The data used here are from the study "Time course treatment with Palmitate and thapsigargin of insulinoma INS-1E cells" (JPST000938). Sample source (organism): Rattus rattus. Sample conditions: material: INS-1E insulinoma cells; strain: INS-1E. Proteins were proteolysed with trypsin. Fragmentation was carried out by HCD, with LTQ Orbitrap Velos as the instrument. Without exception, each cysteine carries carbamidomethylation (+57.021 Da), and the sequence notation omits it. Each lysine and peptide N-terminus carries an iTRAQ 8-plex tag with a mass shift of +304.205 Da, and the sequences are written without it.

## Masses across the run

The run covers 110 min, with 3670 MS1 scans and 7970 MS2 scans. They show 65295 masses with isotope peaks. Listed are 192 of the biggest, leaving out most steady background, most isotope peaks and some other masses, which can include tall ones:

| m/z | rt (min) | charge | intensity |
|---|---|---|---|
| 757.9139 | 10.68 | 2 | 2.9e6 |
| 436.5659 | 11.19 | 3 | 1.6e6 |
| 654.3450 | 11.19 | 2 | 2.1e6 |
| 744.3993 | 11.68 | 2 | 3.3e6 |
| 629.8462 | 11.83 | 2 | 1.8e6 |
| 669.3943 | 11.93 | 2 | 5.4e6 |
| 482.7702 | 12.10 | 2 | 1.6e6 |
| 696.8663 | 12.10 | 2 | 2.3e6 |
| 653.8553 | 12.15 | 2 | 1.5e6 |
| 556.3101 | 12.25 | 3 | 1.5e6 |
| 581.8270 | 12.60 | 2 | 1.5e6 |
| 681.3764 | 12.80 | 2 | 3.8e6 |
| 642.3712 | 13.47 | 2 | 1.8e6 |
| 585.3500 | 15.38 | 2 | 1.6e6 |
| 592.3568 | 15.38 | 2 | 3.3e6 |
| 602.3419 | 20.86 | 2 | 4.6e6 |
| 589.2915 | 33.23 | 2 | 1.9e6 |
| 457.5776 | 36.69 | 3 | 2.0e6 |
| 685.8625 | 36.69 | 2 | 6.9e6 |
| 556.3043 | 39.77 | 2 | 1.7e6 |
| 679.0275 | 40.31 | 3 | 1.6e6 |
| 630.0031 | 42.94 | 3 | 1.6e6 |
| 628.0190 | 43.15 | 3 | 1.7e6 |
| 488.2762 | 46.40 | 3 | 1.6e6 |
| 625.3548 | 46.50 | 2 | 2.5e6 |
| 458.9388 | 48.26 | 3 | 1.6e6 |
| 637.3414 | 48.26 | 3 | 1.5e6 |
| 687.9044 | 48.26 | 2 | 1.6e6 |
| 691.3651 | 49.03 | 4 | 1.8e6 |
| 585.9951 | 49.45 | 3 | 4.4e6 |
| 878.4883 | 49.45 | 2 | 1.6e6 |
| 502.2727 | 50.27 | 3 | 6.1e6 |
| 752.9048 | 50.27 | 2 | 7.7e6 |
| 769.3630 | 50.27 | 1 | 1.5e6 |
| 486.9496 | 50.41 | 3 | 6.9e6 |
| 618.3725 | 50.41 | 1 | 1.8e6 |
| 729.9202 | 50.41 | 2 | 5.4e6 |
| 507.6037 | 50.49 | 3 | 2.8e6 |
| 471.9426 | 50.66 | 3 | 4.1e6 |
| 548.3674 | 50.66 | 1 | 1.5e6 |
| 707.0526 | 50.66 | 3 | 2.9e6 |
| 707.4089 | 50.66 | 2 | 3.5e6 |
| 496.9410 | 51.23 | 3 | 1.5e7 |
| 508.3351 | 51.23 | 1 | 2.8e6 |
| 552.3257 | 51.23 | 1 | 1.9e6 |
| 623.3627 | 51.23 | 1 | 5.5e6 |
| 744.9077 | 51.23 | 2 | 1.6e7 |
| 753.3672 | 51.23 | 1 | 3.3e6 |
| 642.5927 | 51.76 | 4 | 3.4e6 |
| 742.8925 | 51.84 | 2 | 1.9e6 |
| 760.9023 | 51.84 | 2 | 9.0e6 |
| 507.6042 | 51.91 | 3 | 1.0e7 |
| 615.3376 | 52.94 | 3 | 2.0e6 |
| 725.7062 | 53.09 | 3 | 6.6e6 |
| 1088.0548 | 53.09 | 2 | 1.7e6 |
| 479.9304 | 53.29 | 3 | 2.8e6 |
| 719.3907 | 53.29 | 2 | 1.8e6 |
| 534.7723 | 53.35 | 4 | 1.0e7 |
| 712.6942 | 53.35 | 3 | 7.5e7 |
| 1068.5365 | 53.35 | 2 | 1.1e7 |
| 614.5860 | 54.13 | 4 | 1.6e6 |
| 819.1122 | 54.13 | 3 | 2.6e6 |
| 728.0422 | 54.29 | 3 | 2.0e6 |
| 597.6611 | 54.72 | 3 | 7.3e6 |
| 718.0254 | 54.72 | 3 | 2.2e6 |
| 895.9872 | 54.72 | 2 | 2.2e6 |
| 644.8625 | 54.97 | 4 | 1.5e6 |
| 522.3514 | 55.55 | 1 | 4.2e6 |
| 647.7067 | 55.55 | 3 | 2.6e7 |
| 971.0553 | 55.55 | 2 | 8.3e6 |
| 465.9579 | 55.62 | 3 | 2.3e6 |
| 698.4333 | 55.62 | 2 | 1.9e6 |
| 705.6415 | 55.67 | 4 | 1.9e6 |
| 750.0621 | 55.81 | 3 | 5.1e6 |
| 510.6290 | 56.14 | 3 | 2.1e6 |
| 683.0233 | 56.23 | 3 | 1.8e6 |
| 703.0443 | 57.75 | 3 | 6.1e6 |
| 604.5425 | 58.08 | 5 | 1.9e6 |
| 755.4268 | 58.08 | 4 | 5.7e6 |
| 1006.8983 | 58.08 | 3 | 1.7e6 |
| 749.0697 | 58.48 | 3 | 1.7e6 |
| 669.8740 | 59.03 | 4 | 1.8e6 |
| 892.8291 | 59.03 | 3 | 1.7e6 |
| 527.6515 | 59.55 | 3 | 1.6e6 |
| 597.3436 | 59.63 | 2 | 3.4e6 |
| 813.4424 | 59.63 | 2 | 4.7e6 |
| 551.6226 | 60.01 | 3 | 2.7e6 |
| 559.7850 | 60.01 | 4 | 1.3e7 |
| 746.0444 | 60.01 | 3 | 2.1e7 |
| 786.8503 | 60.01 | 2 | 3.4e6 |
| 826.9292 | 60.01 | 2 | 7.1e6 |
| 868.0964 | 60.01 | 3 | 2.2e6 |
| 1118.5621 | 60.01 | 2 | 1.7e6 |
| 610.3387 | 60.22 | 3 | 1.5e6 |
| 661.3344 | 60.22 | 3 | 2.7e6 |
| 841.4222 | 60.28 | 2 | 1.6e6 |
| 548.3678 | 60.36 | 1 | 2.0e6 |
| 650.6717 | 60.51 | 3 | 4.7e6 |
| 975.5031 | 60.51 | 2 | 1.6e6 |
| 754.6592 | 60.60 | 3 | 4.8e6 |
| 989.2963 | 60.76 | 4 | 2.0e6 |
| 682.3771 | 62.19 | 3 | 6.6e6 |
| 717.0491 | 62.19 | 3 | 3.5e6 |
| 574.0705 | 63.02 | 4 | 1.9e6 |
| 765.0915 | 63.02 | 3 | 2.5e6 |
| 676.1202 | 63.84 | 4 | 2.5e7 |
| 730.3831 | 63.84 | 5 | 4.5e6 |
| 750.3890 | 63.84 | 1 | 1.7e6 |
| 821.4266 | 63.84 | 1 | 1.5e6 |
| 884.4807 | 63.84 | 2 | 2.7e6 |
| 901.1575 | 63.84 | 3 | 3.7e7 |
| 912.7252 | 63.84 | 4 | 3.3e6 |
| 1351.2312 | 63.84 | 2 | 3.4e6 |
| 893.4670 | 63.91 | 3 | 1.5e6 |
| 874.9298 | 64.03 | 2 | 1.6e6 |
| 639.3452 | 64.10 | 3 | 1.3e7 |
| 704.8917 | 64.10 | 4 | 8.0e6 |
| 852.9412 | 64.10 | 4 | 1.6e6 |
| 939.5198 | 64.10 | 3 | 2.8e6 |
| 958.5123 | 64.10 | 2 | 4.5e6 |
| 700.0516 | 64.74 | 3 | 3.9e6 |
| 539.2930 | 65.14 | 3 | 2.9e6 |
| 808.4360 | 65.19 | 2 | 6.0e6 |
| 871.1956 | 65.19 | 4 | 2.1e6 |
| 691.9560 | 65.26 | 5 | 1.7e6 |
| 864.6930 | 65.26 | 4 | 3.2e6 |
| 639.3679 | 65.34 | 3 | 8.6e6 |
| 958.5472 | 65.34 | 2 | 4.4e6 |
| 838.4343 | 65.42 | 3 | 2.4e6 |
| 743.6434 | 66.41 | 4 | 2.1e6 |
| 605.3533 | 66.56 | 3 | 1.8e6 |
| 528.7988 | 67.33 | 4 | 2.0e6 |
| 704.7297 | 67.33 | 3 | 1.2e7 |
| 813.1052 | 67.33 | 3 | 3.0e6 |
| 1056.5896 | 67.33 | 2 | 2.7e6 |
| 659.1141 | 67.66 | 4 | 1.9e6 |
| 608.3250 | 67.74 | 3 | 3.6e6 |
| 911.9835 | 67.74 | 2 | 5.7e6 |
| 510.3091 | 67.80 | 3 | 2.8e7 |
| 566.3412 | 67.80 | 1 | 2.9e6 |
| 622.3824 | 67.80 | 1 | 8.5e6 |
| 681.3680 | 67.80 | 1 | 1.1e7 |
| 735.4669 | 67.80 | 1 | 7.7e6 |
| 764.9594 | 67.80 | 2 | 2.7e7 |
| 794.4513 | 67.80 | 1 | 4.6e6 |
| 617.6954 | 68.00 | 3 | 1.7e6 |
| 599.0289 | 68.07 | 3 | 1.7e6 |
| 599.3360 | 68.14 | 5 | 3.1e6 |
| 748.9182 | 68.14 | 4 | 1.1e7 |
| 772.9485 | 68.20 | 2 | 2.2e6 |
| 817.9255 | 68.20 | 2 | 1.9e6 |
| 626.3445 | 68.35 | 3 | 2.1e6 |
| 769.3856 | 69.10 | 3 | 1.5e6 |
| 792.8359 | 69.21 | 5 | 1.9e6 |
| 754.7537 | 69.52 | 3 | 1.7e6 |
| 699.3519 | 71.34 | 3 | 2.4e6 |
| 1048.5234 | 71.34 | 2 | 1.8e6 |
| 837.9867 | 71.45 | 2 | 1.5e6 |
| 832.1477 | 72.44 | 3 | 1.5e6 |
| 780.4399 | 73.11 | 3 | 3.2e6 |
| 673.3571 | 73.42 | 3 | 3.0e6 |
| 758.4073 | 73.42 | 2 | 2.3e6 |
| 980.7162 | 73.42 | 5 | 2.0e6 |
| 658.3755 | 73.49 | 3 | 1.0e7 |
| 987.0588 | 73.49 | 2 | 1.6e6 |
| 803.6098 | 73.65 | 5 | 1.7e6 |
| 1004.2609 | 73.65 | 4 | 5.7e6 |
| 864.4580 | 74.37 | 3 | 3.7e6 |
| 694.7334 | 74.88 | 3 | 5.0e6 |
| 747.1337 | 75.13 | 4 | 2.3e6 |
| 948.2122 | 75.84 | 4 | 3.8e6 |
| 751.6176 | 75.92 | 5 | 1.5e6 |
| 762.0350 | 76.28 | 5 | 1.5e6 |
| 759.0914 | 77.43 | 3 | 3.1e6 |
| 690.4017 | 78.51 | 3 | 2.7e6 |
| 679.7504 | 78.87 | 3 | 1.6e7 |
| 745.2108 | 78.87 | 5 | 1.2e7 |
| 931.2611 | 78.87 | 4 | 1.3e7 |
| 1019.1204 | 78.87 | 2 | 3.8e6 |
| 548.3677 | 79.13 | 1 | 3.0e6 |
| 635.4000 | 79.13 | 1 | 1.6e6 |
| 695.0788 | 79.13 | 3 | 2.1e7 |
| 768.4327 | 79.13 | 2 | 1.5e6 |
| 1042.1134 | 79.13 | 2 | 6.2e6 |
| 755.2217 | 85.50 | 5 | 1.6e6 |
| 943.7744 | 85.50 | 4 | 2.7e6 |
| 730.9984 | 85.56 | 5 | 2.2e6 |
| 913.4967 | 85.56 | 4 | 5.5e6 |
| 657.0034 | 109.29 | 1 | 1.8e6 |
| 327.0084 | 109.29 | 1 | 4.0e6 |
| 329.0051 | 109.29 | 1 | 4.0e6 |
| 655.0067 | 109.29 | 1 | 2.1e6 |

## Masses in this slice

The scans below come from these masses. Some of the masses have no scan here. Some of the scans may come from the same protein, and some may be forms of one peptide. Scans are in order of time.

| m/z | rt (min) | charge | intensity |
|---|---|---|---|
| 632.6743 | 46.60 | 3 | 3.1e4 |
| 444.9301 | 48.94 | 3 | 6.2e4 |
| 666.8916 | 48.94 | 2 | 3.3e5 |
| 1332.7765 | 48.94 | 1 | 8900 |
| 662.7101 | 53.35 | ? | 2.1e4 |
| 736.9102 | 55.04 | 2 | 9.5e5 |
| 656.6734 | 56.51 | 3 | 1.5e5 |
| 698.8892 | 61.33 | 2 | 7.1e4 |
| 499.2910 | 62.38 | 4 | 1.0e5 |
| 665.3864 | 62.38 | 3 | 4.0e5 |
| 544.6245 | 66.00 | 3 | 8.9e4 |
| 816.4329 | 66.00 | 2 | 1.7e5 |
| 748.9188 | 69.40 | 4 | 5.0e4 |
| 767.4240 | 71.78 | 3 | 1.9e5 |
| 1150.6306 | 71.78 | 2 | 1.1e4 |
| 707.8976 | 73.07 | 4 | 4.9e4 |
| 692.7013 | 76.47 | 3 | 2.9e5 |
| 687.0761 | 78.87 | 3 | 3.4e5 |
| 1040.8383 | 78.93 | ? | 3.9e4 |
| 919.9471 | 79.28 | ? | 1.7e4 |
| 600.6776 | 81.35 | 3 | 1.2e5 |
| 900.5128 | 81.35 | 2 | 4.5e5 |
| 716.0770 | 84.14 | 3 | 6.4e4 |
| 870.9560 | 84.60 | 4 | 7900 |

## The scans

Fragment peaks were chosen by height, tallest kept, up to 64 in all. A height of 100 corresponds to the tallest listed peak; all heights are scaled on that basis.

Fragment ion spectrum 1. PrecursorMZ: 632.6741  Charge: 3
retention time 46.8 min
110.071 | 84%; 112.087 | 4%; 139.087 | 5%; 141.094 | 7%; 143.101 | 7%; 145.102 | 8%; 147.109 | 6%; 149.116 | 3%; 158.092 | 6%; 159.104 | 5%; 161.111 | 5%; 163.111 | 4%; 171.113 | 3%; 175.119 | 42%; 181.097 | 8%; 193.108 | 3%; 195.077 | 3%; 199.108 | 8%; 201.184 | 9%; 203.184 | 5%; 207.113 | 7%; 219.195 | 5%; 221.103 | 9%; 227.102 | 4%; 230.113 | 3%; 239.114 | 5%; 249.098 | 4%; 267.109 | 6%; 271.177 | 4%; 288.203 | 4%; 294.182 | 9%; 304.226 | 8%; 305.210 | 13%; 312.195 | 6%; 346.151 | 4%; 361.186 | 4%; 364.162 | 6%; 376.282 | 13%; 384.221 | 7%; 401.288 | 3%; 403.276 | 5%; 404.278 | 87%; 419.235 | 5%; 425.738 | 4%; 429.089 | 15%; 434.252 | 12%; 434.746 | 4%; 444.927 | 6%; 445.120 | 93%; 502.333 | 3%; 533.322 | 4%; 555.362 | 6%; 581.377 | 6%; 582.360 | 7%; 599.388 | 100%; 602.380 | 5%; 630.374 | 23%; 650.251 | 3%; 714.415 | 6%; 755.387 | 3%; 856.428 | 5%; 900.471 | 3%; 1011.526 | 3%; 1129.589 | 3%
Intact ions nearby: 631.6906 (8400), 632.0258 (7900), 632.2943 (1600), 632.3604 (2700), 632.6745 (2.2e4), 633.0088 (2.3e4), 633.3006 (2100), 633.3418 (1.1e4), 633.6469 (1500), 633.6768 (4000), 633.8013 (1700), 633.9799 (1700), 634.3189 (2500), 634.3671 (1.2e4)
Peak identities:
m/z 175.119: y_1+
m/z 288.203: y_2+
m/z 401.288: y_3+
m/z 502.333: y_4+
m/z 599.388: y_5+
m/z 714.415: y_6+
m/z 900.471: y_8+
m/z 1129.589: y_10+
m/z 404.278: b_1+
m/z 630.374: b_3+
m/z 384.221: b_4++
m/z 434.746: b_5++
m/z 158.092: y_1-NH3+
m/z 271.177: y_2-NH3+
m/z 581.377: y_5-H2O+
m/z 582.360: y_5-NH3+
m/z 425.738: b_5-H2O++
m/z 376.282: a_1+
m/z 602.380: a_3+
m/z 171.113: int PT-CO
m/z 181.097: int PT-H2O
m/z 199.108: int PT
m/z 221.103: int HT-H2O
m/z 227.102: int PE
m/z 230.113: int TQ
m/z 239.114: int HT
m/z 249.098: int EH-H2O
m/z 267.109: int EH
m/z 294.182: int PTL-H2O
m/z 312.195: int PTL
m/z 346.151: int PEH-H2O
m/z 364.162: int PEH
m/z 110.071: Imm-H
m/z 112.087: Imm-R-NH3
m/z 305.210: whole tag
Likeliest peptide: VPEHTQADDPTLLR (confidence 99%)
Protein: Translation initiation factor eIF2B subunit delta (Eif2b4, Q63186, Rattus norvegicus)

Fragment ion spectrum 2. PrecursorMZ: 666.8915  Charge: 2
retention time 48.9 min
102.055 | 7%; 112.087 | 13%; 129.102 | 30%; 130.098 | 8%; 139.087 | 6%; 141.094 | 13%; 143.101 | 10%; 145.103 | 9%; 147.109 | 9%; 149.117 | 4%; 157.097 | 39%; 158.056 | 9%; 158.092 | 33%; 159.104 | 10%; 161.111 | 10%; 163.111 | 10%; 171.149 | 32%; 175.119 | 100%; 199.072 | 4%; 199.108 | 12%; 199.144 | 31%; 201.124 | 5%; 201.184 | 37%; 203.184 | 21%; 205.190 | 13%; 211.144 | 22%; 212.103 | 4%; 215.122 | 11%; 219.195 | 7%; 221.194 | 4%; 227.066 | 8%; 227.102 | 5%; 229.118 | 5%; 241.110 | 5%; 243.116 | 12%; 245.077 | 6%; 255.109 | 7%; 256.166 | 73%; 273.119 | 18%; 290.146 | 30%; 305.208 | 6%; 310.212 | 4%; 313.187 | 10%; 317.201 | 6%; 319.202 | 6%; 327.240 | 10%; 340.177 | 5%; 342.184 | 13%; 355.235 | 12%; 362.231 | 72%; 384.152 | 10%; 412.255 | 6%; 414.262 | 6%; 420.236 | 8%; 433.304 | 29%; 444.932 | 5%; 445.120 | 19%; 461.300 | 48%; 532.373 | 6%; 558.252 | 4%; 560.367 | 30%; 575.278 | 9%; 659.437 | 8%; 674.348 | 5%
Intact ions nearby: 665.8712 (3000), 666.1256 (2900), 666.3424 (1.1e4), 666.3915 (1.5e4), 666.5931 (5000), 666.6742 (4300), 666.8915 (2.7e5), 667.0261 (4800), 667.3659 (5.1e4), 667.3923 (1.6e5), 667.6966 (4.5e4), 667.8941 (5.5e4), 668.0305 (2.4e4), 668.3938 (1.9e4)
Peak identities:
m/z 175.119: y_1+
m/z 290.146: y_2+
m/z 575.278: y_5+
m/z 674.348: y_6+
m/z 362.231: b_1+
m/z 461.300: b_2+
m/z 560.367: b_3+
m/z 659.437: b_4+
m/z 158.092: y_1-NH3+
m/z 273.119: y_2-NH3+
m/z 558.252: y_5-NH3+
m/z 433.304: a_2+
m/z 532.373: a_3+
m/z 256.166: int VVG
m/z 355.235: int VVVG
m/z 102.055: Imm-E
m/z 112.087: Imm-R-NH3
m/z 305.208: whole tag
Likeliest peptide: GVVVVGVEDR (confidence 99%)
Protein: Translational activator of cytochrome c oxidase 1 (Taco1, B2RYT9, Rattus norvegicus)

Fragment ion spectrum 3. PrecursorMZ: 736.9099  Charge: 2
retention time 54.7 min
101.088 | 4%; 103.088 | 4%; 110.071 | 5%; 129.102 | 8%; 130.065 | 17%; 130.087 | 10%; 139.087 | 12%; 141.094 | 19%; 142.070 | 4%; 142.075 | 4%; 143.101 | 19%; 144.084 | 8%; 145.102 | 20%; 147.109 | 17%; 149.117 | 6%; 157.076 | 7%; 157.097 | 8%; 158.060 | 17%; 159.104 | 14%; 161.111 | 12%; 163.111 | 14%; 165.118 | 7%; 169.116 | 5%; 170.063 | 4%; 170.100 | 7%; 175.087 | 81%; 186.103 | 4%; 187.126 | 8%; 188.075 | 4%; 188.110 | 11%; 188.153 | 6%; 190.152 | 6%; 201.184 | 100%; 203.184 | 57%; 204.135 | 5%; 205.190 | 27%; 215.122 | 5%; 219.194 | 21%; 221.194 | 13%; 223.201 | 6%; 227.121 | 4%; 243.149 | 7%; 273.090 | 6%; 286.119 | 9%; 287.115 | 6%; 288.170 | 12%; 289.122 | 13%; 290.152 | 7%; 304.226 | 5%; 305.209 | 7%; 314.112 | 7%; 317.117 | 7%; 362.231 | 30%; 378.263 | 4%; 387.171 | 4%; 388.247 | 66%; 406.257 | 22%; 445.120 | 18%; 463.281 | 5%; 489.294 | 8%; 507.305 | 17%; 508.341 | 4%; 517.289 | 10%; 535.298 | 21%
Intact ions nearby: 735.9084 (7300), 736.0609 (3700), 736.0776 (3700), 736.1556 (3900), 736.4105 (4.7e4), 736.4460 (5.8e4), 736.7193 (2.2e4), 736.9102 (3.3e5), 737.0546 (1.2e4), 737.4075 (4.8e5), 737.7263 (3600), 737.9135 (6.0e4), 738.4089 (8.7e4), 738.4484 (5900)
Peak identities: none
Likeliest peptide: none found

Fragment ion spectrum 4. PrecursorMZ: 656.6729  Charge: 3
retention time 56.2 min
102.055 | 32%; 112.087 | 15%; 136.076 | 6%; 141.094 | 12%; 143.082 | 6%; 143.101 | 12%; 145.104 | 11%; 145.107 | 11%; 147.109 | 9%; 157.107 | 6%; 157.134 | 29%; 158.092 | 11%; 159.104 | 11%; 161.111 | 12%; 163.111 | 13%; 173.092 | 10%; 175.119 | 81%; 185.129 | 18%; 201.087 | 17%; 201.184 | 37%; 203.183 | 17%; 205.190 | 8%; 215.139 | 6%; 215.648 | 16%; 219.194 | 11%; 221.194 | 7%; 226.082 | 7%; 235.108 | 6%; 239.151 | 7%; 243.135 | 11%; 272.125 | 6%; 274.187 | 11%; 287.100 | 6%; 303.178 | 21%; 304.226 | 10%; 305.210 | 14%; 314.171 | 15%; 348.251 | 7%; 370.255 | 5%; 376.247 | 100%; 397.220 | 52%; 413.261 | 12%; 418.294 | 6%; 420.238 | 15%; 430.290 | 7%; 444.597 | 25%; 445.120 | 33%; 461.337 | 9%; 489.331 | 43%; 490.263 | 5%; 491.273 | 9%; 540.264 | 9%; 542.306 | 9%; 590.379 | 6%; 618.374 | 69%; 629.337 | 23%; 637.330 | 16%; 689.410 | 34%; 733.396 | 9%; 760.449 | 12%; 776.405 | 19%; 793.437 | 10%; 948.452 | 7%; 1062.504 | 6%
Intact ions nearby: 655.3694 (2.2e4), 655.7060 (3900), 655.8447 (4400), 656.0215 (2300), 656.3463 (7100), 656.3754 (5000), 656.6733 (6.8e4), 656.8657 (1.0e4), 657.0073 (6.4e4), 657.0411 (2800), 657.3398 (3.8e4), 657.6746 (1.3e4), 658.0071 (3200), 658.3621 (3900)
Peak identities:
m/z 175.119: y_1+
m/z 430.290: y_3+
m/z 215.648: y_3++
m/z 793.437: y_6+
m/z 397.220: y_6++
m/z 540.264: y_9++
m/z 376.247: b_1+
m/z 489.331: b_2+
m/z 618.374: b_3+
m/z 689.410: b_4+
m/z 760.449: b_5+
m/z 157.107: y_1-H2O+
m/z 158.092: y_1-NH3+
m/z 413.261: y_3-NH3+
m/z 542.306: y_4-NH3+
m/z 629.337: y_5-NH3+
m/z 776.405: y_6-NH3+
m/z 948.452: y_8-NH3+
m/z 1062.504: y_9-NH3+
m/z 348.251: a_1+
m/z 461.337: a_2+
m/z 590.379: a_3+
m/z 143.082: int AA
m/z 173.092: int EA-CO
m/z 201.087: int EA
m/z 215.139: int IE-CO
m/z 235.108: int FS
m/z 243.135: int IE
m/z 272.125: int EAA
m/z 287.100: int NGD
m/z 314.171: int IEA
m/z 102.055: Imm-E
m/z 112.087: Imm-R-NH3
m/z 305.210: whole tag
Likeliest peptide: AIEAAENGDFSEVRR (confidence 99%)
Protein: Selenoprotein O (Selenoo, B2GVA1, Rattus norvegicus)

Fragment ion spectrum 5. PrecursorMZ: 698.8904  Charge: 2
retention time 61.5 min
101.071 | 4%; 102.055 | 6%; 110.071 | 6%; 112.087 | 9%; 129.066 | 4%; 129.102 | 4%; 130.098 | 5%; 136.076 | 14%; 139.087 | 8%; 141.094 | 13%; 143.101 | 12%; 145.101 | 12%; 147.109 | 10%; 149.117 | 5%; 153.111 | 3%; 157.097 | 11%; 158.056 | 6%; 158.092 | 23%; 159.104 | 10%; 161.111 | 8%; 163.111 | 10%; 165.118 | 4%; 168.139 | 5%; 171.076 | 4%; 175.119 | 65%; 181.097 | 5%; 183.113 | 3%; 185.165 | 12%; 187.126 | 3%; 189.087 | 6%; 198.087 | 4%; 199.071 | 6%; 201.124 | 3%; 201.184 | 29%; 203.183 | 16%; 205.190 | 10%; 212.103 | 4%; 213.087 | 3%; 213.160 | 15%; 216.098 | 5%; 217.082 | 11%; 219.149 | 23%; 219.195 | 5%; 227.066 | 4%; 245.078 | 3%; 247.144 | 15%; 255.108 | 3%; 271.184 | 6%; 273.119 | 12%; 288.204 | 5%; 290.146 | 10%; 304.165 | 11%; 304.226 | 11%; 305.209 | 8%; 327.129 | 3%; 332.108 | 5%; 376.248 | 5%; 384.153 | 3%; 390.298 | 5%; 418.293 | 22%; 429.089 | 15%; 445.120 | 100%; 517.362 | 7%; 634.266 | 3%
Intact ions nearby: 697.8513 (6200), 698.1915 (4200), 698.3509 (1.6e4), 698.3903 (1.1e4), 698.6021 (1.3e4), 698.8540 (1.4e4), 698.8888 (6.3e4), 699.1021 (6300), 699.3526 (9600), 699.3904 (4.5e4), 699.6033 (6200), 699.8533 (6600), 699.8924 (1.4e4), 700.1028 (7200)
Peak identities:
m/z 175.119: y_1+
m/z 290.146: y_2+
m/z 634.266: y_6+
m/z 418.293: b_1+
m/z 517.362: b_2+
m/z 158.092: y_1-NH3+
m/z 273.119: y_2-NH3+
m/z 390.298: a_1+
m/z 198.087: int GAS-H2O
m/z 216.098: int GAS
m/z 304.165: int FVG
m/z 332.108: int SED
m/z 102.055: Imm-E
m/z 112.087: Imm-R-NH3
m/z 305.209: whole tag
Likeliest peptide: LVFVGASEDR (confidence 99%)
Protein: Peroxisomal ATPase PEX6 (Pex6, P54777, Rattus norvegicus)

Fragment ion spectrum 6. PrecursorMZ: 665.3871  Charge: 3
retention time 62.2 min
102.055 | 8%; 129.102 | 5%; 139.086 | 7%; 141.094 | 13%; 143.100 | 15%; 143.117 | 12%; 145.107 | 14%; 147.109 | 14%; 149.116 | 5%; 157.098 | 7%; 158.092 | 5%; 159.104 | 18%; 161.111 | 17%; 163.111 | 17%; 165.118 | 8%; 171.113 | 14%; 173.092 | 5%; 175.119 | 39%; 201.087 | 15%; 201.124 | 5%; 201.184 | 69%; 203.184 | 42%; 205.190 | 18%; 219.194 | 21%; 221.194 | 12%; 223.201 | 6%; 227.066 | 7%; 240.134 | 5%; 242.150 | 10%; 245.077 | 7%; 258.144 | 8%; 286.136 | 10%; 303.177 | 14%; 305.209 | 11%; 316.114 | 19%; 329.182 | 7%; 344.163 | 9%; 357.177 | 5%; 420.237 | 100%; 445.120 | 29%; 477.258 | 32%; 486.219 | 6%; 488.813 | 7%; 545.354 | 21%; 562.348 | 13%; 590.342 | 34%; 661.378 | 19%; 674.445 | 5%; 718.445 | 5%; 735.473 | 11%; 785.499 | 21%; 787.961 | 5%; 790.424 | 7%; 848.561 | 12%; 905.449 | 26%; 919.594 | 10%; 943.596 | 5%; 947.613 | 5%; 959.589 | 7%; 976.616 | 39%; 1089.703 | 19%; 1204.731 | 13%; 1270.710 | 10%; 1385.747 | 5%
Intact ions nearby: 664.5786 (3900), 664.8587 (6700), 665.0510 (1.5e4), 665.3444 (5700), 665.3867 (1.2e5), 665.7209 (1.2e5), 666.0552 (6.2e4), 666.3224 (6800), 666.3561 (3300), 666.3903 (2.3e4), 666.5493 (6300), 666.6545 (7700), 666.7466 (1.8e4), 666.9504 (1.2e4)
Peak identities:
m/z 175.119: y_1+
m/z 303.177: y_2+
m/z 735.473: y_3+
m/z 848.561: y_4+
m/z 919.594: y_5+
m/z 976.616: y_6+
m/z 488.813: y_6++
m/z 1089.703: y_7+
m/z 545.354: y_7++
m/z 1204.731: y_8+
m/z 787.961: y_12++
m/z 420.237: b_1+
m/z 477.258: b_2+
m/z 590.342: b_3+
m/z 661.378: b_4+
m/z 790.424: b_5+
m/z 905.449: b_6+
m/z 158.092: y_1-NH3+
m/z 718.445: y_3-NH3+
m/z 959.589: y_6-NH3+
m/z 562.348: a_3+
m/z 143.117: int GL-CO
m/z 171.113: int GL
m/z 173.092: int AE-CO
m/z 201.087: int AE
m/z 227.066: int ED-H2O
m/z 242.150: int GLA
m/z 245.077: int ED
m/z 286.136: int DLG
m/z 316.114: int AED
m/z 357.177: int DLGA
m/z 674.445: int LKQ
m/z 102.055: Imm-E
m/z 305.209: whole tag
Likeliest peptide: DGLAEDLGALKQR (confidence 99%)
Protein: Peripherin (Prph, P21807, Rattus norvegicus)

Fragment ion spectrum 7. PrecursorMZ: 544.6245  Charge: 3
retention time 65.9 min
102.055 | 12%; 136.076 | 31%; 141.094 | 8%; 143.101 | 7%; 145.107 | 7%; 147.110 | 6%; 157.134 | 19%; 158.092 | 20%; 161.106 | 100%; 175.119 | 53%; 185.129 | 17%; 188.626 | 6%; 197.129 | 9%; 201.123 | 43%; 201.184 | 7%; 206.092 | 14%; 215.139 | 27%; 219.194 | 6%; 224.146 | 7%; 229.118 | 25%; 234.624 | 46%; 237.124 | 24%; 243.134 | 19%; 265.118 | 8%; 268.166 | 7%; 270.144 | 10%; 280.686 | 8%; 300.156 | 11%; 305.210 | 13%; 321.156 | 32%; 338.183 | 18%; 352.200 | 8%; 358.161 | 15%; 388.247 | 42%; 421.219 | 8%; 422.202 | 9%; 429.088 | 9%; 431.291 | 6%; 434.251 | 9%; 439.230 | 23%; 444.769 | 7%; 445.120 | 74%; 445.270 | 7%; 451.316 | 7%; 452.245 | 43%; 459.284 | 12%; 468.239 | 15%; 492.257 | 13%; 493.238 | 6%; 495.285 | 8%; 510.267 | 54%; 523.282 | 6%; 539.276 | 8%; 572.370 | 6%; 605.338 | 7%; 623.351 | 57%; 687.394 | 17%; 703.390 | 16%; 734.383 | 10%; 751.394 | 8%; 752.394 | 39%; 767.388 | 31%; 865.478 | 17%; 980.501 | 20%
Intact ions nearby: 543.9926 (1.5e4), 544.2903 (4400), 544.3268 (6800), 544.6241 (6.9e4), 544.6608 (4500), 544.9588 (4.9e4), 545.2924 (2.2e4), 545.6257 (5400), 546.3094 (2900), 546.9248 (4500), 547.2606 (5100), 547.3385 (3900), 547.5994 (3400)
Peak identities:
m/z 175.119: y_1+
m/z 338.183: y_2+
m/z 439.230: y_3+
m/z 510.267: y_4+
m/z 623.351: y_5+
m/z 752.394: y_6+
m/z 865.478: y_7+
m/z 980.501: y_8+
m/z 468.239: b_1+
m/z 539.276: b_2+
m/z 767.388: b_4+
m/z 158.092: y_1-NH3+
m/z 321.156: y_2-NH3+
m/z 421.219: y_3-H2O+
m/z 422.202: y_3-NH3+
m/z 492.257: y_4-H2O+
m/z 493.238: y_4-NH3+
m/z 605.338: y_5-H2O+
m/z 734.383: y_6-H2O+
m/z 300.156: int ALD
m/z 358.161: int DIE
m/z 102.055: Imm-E
m/z 136.076: Imm-Y
m/z 305.210: whole tag
Likeliest peptide: M(diox)ALDIEIATYR (confidence 90%)
Protein: Peripherin (Prph, P21807, Rattus norvegicus) (or a close relative)

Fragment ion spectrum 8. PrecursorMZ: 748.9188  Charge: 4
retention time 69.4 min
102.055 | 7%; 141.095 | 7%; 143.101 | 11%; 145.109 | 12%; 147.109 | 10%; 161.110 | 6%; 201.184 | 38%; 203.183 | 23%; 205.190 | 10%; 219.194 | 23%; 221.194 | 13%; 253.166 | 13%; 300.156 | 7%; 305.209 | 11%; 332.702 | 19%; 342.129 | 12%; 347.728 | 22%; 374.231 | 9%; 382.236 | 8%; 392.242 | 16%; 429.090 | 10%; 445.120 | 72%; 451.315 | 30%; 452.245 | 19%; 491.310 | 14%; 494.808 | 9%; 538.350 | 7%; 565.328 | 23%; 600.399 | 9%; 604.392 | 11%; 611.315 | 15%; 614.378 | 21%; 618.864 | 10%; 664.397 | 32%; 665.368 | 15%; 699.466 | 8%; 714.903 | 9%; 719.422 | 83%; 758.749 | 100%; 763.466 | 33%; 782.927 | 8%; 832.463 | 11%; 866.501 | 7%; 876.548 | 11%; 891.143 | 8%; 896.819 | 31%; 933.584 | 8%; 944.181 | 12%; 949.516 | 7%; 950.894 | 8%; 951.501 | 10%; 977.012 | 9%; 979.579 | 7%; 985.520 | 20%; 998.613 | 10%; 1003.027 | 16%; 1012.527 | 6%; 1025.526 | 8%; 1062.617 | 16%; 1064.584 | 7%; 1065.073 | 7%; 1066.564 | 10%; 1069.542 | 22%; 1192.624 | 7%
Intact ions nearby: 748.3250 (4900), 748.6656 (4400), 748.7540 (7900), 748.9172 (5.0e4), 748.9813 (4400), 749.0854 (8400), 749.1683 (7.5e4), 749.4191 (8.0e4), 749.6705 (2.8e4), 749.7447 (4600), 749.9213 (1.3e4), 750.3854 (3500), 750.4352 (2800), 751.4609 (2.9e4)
Peak identities:
m/z 451.315: y_1+
m/z 538.350: y_2+
m/z 347.728: y_3++
m/z 866.501: y_5+
m/z 979.579: y_6+
m/z 618.864: y_9++
m/z 782.927: y_12++
m/z 832.463: y_13++
m/z 1003.027: y_16++
m/z 758.749: y_18+++
m/z 392.242: b_1+
m/z 491.310: b_2+
m/z 604.392: b_3+
m/z 719.422: b_4+
m/z 494.808: b_6++
m/z 665.368: b_9++
m/z 714.903: b_10++
m/z 342.129: int PED
m/z 102.055: Imm-E
m/z 305.209: whole tag
Likeliest peptide: SVIDLRPEDVAQESGILGDRSK (confidence 99%)
Protein: Synaptotagmin-like protein 4 (Sytl4, Q8VHQ7, Rattus norvegicus)

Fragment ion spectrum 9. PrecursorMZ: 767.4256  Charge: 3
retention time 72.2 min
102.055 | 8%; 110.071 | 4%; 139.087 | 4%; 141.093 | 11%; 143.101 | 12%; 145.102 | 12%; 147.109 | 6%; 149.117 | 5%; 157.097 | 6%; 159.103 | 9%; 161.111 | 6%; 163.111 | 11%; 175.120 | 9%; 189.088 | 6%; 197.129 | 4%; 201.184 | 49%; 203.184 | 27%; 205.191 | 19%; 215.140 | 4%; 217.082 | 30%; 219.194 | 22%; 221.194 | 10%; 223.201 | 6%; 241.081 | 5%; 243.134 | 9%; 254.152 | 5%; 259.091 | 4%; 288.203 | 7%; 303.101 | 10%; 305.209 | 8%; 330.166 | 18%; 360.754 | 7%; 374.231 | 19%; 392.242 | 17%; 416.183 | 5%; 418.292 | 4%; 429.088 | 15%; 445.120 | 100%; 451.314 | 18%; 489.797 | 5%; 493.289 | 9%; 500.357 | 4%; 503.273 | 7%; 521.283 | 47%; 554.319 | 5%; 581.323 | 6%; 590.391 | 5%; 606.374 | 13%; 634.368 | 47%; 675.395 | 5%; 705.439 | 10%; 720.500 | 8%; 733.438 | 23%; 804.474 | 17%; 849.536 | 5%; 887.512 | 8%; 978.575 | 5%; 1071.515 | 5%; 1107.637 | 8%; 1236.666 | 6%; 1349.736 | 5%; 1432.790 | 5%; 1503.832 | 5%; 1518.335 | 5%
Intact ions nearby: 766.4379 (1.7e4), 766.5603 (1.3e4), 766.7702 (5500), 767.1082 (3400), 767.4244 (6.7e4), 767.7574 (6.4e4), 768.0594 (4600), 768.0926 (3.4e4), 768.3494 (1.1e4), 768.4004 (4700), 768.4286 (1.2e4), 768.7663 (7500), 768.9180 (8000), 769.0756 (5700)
Peak identities:
m/z 451.314: y_1+
m/z 720.500: y_3+
m/z 360.754: y_3++
m/z 849.536: y_4+
m/z 978.575: y_5+
m/z 489.797: y_5++
m/z 1107.637: y_6+
m/z 554.319: y_6++
m/z 1236.666: y_7+
m/z 1349.736: y_8+
m/z 392.242: b_1+
m/z 521.283: b_2+
m/z 634.368: b_3+
m/z 733.438: b_4+
m/z 804.474: b_5+
m/z 590.391: y_2-NH3+
m/z 1432.790: y_9-CH4SO+
m/z 1503.832: y_10-CH4SO+
m/z 503.273: b_2-H2O+
m/z 887.512: b_6-CH4SO+
m/z 493.289: a_2+
m/z 606.374: a_3+
m/z 705.439: a_4+
m/z 102.055: Imm-E
m/z 305.209: whole tag
Likeliest peptide: SELVAM(ox)LEEEELRK (confidence 99%)
Protein: ADP-ribosylation factor-like protein 1 (Arl1, P61212, Rattus norvegicus)

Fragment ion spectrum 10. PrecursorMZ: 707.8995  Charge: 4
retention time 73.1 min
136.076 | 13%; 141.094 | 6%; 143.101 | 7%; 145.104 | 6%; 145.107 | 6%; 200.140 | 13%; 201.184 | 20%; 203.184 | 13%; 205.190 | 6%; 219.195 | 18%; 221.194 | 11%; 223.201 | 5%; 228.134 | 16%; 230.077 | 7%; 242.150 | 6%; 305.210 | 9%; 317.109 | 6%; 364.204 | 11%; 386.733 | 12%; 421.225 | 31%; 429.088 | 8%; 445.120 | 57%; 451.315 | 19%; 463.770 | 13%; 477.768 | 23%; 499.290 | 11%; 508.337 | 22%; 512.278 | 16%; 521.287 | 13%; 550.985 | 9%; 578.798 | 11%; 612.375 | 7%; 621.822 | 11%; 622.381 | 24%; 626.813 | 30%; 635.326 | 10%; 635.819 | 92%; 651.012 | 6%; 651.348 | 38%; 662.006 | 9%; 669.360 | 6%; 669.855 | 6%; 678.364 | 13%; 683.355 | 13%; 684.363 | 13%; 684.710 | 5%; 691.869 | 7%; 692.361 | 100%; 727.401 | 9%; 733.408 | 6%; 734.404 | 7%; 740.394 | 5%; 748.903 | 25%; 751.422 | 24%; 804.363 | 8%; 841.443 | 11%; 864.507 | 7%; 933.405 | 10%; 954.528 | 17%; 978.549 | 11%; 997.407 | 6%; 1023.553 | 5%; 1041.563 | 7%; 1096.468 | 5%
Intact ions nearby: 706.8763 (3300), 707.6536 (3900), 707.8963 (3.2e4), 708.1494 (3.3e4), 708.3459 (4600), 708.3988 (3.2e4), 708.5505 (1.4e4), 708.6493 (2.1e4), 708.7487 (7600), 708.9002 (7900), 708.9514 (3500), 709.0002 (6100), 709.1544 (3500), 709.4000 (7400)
Peak identities:
m/z 451.315: y_1+
m/z 508.337: y_2+
m/z 622.381: y_3+
m/z 751.422: y_4+
m/z 864.507: y_5+
m/z 978.549: y_6+
m/z 499.290: b_2+
m/z 612.375: b_3+
m/z 727.401: b_4+
m/z 364.204: b_4++
m/z 841.443: b_5+
m/z 421.225: b_5++
m/z 954.528: b_6+
m/z 477.768: b_6++
m/z 1041.563: b_7+
m/z 521.287: b_7++
m/z 578.798: b_8++
m/z 635.819: b_9++
m/z 692.361: b_10++
m/z 748.903: b_11++
m/z 733.408: y_4-H2O+
m/z 734.404: y_4-NH3+
m/z 1023.553: b_7-H2O+
m/z 512.278: b_7-H2O++
m/z 626.813: b_9-H2O++
m/z 683.355: b_10-H2O++
m/z 740.394: b_11-NH3++
m/z 200.140: int NI-CO
m/z 228.134: int NI
m/z 230.077: int DN
m/z 242.150: int IGA
m/z 317.109: int SN(deam)N
m/z 305.210: whole tag
Likeliest peptide: GHLDNISN(deam)NLLIGAINIENGK (confidence 70%) or GHLDNISNN(deam)LLIGAINIENGK (confidence 30%)
Protein: Aconitate hydratase, mitochondrial (Aco2, Q9ER34, Rattus norvegicus)

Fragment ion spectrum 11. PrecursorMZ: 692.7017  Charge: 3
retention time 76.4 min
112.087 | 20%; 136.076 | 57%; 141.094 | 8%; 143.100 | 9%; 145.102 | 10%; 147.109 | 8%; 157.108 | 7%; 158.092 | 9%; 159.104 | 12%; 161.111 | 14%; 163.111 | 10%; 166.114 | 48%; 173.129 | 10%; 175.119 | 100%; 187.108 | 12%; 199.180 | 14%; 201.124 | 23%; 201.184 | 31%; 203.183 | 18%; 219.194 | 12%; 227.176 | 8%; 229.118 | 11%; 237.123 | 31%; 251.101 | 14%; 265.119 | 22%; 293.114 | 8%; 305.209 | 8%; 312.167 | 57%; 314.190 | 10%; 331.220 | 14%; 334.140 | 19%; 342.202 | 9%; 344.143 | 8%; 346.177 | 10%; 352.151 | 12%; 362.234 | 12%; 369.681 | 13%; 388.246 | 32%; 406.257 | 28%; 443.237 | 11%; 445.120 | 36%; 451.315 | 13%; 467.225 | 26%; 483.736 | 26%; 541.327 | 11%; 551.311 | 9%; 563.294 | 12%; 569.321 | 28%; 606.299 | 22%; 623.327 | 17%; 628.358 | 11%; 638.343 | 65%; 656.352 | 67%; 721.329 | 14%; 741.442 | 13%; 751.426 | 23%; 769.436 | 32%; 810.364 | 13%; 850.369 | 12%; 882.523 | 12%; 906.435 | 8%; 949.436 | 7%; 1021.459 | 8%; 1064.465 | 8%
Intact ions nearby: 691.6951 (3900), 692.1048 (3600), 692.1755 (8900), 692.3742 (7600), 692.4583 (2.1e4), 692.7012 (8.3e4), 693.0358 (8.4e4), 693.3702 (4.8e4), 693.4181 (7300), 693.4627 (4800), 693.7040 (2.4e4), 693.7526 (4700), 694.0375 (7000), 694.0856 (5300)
Peak identities:
m/z 175.119: y_1+
m/z 331.220: y_2+
m/z 166.114: y_2++
m/z 623.327: y_4+
m/z 312.167: y_4++
m/z 369.681: y_5++
m/z 483.736: y_7++
m/z 406.257: b_1+
m/z 569.321: b_2+
m/z 656.352: b_3+
m/z 769.436: b_4+
m/z 882.523: b_5+
m/z 157.108: y_1-H2O+
m/z 158.092: y_1-NH3+
m/z 314.190: y_2-NH3+
m/z 443.237: y_3-NH3+
m/z 606.299: y_4-NH3+
m/z 721.329: y_5-NH3+
m/z 850.369: y_6-NH3+
m/z 949.436: y_7-NH3+
m/z 1064.465: y_8-NH3+
m/z 551.311: b_2-H2O+
m/z 638.343: b_3-H2O+
m/z 751.426: b_4-H2O+
m/z 541.327: a_2+
m/z 628.358: a_3+
m/z 741.442: a_4+
m/z 173.129: int SL-CO
m/z 199.180: int LL-CO
m/z 201.124: int SL
m/z 227.176: int LL
m/z 229.118: int LD
m/z 251.101: int YS
m/z 265.119: int YE-CO
m/z 293.114: int YE
m/z 342.202: int LLD
m/z 344.143: int DVE
m/z 112.087: Imm-R-NH3
m/z 136.076: Imm-Y
m/z 305.209: whole tag
Likeliest peptide: TYSLLLDVEDYERR (confidence 99%)
Protein: Protein PAT1 homolog 1 (Patl1, B5DF93, Rattus norvegicus)

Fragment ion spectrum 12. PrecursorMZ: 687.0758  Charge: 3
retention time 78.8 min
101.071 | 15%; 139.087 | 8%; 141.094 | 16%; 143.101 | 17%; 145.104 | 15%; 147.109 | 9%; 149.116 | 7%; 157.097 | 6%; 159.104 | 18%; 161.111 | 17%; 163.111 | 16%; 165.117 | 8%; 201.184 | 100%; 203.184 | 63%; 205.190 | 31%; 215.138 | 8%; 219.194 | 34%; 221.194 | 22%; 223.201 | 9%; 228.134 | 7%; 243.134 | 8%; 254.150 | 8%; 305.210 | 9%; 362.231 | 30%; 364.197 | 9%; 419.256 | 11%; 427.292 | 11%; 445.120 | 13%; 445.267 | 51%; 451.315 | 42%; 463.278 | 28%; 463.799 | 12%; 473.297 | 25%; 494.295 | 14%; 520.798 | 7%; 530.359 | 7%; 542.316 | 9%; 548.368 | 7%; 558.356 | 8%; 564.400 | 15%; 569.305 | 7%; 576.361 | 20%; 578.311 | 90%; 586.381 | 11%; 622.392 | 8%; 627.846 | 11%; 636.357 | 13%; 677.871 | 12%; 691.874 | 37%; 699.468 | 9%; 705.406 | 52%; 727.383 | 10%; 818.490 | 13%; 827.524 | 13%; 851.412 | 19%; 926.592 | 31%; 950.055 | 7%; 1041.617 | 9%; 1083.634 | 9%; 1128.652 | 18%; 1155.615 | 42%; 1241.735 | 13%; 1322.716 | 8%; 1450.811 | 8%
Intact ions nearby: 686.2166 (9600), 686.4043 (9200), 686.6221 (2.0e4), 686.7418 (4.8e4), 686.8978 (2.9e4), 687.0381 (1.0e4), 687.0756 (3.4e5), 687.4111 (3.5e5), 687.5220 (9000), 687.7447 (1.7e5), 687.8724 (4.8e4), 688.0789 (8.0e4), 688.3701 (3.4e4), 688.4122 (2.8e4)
Peak identities: none
Likeliest peptide: no peptide assigned

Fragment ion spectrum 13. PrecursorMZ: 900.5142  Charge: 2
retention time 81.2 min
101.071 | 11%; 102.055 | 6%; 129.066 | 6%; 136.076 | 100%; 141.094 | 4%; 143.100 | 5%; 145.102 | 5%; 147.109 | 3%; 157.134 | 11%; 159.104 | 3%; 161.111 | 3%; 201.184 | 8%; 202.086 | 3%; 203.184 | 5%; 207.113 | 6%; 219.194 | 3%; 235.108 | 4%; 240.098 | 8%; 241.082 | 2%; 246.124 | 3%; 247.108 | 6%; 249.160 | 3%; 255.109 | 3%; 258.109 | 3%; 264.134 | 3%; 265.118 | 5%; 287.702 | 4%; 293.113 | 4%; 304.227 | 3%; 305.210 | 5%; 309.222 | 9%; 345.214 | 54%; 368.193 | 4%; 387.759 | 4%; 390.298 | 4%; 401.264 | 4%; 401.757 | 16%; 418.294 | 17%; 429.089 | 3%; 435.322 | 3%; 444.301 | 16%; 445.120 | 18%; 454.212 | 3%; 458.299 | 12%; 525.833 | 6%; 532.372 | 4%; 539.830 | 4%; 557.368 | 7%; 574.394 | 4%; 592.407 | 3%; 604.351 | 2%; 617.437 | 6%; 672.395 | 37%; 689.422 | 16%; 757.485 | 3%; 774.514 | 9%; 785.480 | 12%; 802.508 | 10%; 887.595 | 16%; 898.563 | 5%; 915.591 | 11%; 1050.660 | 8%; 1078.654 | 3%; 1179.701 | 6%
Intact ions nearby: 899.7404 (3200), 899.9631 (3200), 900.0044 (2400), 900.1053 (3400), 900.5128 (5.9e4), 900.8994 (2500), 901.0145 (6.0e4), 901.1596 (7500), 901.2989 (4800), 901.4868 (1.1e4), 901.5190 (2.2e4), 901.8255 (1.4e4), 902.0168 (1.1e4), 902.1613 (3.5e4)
Peak identities:
m/z 418.294: b_1+
m/z 574.394: b_2+
m/z 689.422: b_3+
m/z 802.508: b_4+
m/z 915.591: b_5+
m/z 1078.654: b_6+
m/z 539.830: b_6++
m/z 604.351: b_7++
m/z 557.368: b_2-NH3+
m/z 672.395: b_3-NH3+
m/z 785.480: b_4-NH3+
m/z 898.563: b_5-NH3+
m/z 390.298: a_1+
m/z 774.514: a_4+
m/z 887.595: a_5+
m/z 1050.660: a_6+
m/z 207.113: int YA-CO
m/z 235.108: int YA
m/z 240.098: int EQ-H2O
m/z 258.109: int EQ
m/z 265.118: int YE-CO
m/z 293.113: int YE
m/z 101.071: Imm-Q
m/z 102.055: Imm-E
m/z 136.076: Imm-Y
m/z 305.210: whole tag
Likeliest peptide: IRDLLYEQYAIV (confidence 99%)
Protein: Cleavage and polyadenylation specificity factor subunit 2 (Cpsf2, A0A0G2KA08, Rattus norvegicus)

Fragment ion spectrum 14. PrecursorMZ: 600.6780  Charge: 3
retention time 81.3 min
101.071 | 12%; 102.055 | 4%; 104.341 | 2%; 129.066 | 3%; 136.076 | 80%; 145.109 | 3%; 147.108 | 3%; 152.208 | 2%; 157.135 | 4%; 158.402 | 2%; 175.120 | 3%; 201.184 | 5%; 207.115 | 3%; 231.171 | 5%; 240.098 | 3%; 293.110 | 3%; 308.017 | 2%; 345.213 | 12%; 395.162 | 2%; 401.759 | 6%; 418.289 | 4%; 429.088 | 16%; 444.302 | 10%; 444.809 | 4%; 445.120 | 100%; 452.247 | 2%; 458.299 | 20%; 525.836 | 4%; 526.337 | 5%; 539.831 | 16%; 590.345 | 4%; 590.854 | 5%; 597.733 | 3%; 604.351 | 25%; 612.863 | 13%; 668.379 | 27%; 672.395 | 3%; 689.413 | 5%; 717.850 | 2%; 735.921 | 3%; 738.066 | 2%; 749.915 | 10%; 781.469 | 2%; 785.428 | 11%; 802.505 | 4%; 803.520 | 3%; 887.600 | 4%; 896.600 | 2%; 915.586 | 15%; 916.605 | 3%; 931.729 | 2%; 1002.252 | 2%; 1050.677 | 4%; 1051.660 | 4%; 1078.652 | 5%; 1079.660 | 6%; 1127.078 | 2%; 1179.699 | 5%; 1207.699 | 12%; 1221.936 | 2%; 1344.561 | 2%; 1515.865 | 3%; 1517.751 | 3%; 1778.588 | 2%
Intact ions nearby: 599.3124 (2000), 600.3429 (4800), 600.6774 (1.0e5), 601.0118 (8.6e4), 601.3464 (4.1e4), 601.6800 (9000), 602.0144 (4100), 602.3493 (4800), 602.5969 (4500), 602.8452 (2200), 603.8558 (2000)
The same neutral mass as scan 13, in a different charge state and at about the same time. Recurring here: that scan's b_1+, b_3+, b_4+, b_5+, b_6+, b_6++ and b_7++.
Peak identities:
m/z 231.171: y_2+
m/z 418.289: b_1+
m/z 689.413: b_3+
m/z 345.213: b_3++
m/z 802.505: b_4+
m/z 401.759: b_4++
m/z 915.586: b_5+
m/z 458.299: b_5++
m/z 1078.652: b_6+
m/z 539.831: b_6++
m/z 1207.699: b_7+
m/z 604.351: b_7++
m/z 668.379: b_8++
m/z 749.915: b_9++
m/z 785.428: b_10++
m/z 672.395: b_3-NH3+
m/z 887.600: a_5+
m/z 1179.699: a_7+
m/z 293.110: int YE
m/z 101.071: Imm-Q
m/z 102.055: Imm-E
m/z 136.076: Imm-Y
m/z 803.520: b_4+ 13C
m/z 1079.660: b_6+ 13C
Likeliest peptide: IRDLLYEQYAIV (confidence 99%)
Protein: Cleavage and polyadenylation specificity factor subunit 2 (Cpsf2, A0A0G2KA08, Rattus norvegicus)

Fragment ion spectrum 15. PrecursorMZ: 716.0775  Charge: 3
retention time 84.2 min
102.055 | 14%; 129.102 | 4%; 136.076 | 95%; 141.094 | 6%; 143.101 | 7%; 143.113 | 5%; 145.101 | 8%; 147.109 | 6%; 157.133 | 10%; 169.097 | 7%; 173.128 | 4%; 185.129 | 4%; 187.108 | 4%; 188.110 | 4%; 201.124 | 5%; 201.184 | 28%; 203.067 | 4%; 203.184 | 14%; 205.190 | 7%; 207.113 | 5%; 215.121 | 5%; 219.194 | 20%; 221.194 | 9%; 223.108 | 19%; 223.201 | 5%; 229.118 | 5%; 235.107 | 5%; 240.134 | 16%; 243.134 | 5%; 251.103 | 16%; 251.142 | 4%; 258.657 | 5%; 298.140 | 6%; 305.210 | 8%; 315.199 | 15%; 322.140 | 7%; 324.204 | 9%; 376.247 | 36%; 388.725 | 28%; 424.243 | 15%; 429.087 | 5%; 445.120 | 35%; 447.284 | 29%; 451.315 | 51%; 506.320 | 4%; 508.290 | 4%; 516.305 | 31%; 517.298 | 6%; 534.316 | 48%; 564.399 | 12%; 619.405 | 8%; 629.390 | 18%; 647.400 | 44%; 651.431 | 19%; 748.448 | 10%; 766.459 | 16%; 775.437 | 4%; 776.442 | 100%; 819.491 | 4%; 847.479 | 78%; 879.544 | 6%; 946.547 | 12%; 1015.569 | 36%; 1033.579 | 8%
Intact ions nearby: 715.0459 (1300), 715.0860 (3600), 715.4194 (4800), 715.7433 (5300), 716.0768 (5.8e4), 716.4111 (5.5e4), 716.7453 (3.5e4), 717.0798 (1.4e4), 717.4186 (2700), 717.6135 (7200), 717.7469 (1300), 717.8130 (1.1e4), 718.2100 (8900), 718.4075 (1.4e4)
Peak identities:
m/z 451.315: y_1+
m/z 564.399: y_2+
m/z 651.431: y_3+
m/z 766.459: y_4+
m/z 879.544: y_5+
m/z 376.247: b_1+
m/z 447.284: b_2+
m/z 534.316: b_3+
m/z 647.400: b_4+
m/z 776.442: b_5+
m/z 847.479: b_6+
m/z 946.547: b_7+
m/z 1033.579: b_8+
m/z 748.448: y_4-H2O+
m/z 516.305: b_3-H2O+
m/z 629.390: b_4-H2O+
m/z 1015.569: b_8-H2O+
m/z 506.320: a_3+
m/z 619.405: a_4+
m/z 819.491: a_6+
m/z 157.133: int AI-CO
m/z 169.097: int VS-H2O
m/z 173.128: int SL-CO
m/z 185.129: int AI
m/z 187.108: int VS
m/z 201.124: int SL
m/z 203.067: int DS
m/z 207.113: int YA-CO
m/z 223.108: int SY-CO
m/z 229.118: int ID
m/z 235.107: int YA
m/z 243.134: int LE
m/z 251.103: int SY
m/z 322.140: int SYA
m/z 102.055: Imm-E
m/z 136.076: Imm-Y
m/z 305.210: whole tag
Likeliest peptide: AASLEAVSYAIDSLK (confidence 99%)
Protein: Molybdopterin synthase catalytic subunit (Mocs2, Q6AY59, Rattus norvegicus)

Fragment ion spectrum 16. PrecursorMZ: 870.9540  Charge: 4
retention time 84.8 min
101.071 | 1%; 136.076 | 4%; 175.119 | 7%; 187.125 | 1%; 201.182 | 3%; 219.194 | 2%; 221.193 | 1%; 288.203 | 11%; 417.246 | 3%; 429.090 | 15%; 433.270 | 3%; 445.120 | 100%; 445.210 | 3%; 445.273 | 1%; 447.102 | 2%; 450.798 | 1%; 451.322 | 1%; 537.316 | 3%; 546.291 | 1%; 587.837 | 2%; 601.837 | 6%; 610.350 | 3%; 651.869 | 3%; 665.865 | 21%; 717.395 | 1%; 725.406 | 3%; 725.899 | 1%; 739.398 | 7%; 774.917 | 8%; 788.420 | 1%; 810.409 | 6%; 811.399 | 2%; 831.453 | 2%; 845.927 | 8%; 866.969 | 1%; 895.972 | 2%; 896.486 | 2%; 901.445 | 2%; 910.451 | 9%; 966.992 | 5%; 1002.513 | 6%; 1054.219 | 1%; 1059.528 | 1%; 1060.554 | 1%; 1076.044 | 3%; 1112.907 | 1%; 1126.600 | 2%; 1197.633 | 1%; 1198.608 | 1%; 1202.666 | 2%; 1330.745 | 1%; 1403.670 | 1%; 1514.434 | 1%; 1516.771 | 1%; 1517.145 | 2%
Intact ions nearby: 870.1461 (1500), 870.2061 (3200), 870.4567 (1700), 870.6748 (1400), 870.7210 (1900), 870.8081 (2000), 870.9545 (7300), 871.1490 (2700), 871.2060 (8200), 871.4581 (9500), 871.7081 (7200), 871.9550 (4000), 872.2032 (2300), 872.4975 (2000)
Peak identities:
m/z 175.119: y_1+
m/z 288.203: y_2+
m/z 417.246: y_3+
m/z 546.291: y_4+
m/z 788.420: y_6+
m/z 810.409: y_15++
m/z 845.927: y_16++
m/z 910.451: y_17++
m/z 966.992: y_18++
m/z 1002.513: y_19++
m/z 1076.044: y_20++
m/z 433.270: b_1+
m/z 537.316: b_6++
m/z 1202.666: b_7+
m/z 601.837: b_7++
m/z 665.865: b_8++
m/z 739.398: b_9++
m/z 774.917: b_10++
m/z 831.453: b_11++
m/z 895.972: b_12++
m/z 1197.633: y_11-NH3+
m/z 901.445: y_17-H2O++
m/z 101.071: Imm-Q
m/z 136.076: Imm-Y
m/z 896.486: b_12++ 13C
Likeliest peptide: QLRELEEQFALEAGGYQAGAARLEEELR (confidence 99%)
Protein: Peripherin (Prph, P21807, Rattus norvegicus)

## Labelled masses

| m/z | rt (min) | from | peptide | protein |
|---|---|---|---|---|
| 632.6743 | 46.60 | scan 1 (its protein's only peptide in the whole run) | VPEHTQADDPTLLR | Eif2b4 (rests on one peptide) |
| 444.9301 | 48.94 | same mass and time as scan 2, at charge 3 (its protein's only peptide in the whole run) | GVVVVGVEDR | Taco1 (rests on one peptide) |
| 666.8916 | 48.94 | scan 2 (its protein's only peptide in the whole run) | GVVVVGVEDR | Taco1 (rests on one peptide) |
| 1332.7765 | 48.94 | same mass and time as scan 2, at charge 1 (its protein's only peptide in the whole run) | GVVVVGVEDR | Taco1 (rests on one peptide) |
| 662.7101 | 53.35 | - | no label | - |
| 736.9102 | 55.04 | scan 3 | no label | - |
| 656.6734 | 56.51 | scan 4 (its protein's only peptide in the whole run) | AIEAAENGDFSEVRR | Selenoo (rests on one peptide) |
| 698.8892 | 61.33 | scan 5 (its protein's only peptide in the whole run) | LVFVGASEDR | Pex6 (rests on one peptide) |
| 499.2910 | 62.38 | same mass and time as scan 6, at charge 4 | DGLAEDLGALKQR | Prph |
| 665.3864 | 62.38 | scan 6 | DGLAEDLGALKQR | Prph |
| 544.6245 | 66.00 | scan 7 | M(diox)ALDIEIATYR | Prph (or a close relative) |
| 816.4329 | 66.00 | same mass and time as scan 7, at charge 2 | M(diox)ALDIEIATYR | Prph (or a close relative) |
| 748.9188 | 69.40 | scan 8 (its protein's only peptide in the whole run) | SVIDLRPEDVAQESGILGDRSK | Sytl4 (rests on one peptide) |
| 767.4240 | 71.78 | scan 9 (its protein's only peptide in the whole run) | SELVAM(ox)LEEEELRK | Arl1 (rests on one peptide) |
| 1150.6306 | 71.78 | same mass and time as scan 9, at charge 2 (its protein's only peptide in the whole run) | SELVAM(ox)LEEEELRK | Arl1 (rests on one peptide) |
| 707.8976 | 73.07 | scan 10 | GHLDNISN(deam)NLLIGAINIENGK (site uncertain) | Aco2 |
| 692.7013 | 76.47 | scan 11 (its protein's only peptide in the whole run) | TYSLLLDVEDYERR | Patl1 (rests on one peptide) |
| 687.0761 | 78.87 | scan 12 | no label | - |
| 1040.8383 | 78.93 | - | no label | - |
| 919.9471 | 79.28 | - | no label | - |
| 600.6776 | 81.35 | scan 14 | IRDLLYEQYAIV | Cpsf2 |
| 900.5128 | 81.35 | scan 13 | IRDLLYEQYAIV | Cpsf2 |
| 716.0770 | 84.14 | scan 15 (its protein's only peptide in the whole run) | AASLEAVSYAIDSLK | Mocs2 (rests on one peptide) |
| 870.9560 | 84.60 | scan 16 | QLRELEEQFALEAGGYQAGAARLEEELR | Prph |

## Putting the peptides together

- Scans 6, 7 and 16: 3 peptides of Peripherin (Prph, P21807, Rattus norvegicus). These scans cover residues 167-179, 336-363 and 384-394 of its 468 residues. 1 of the peptides could also come from a close relative.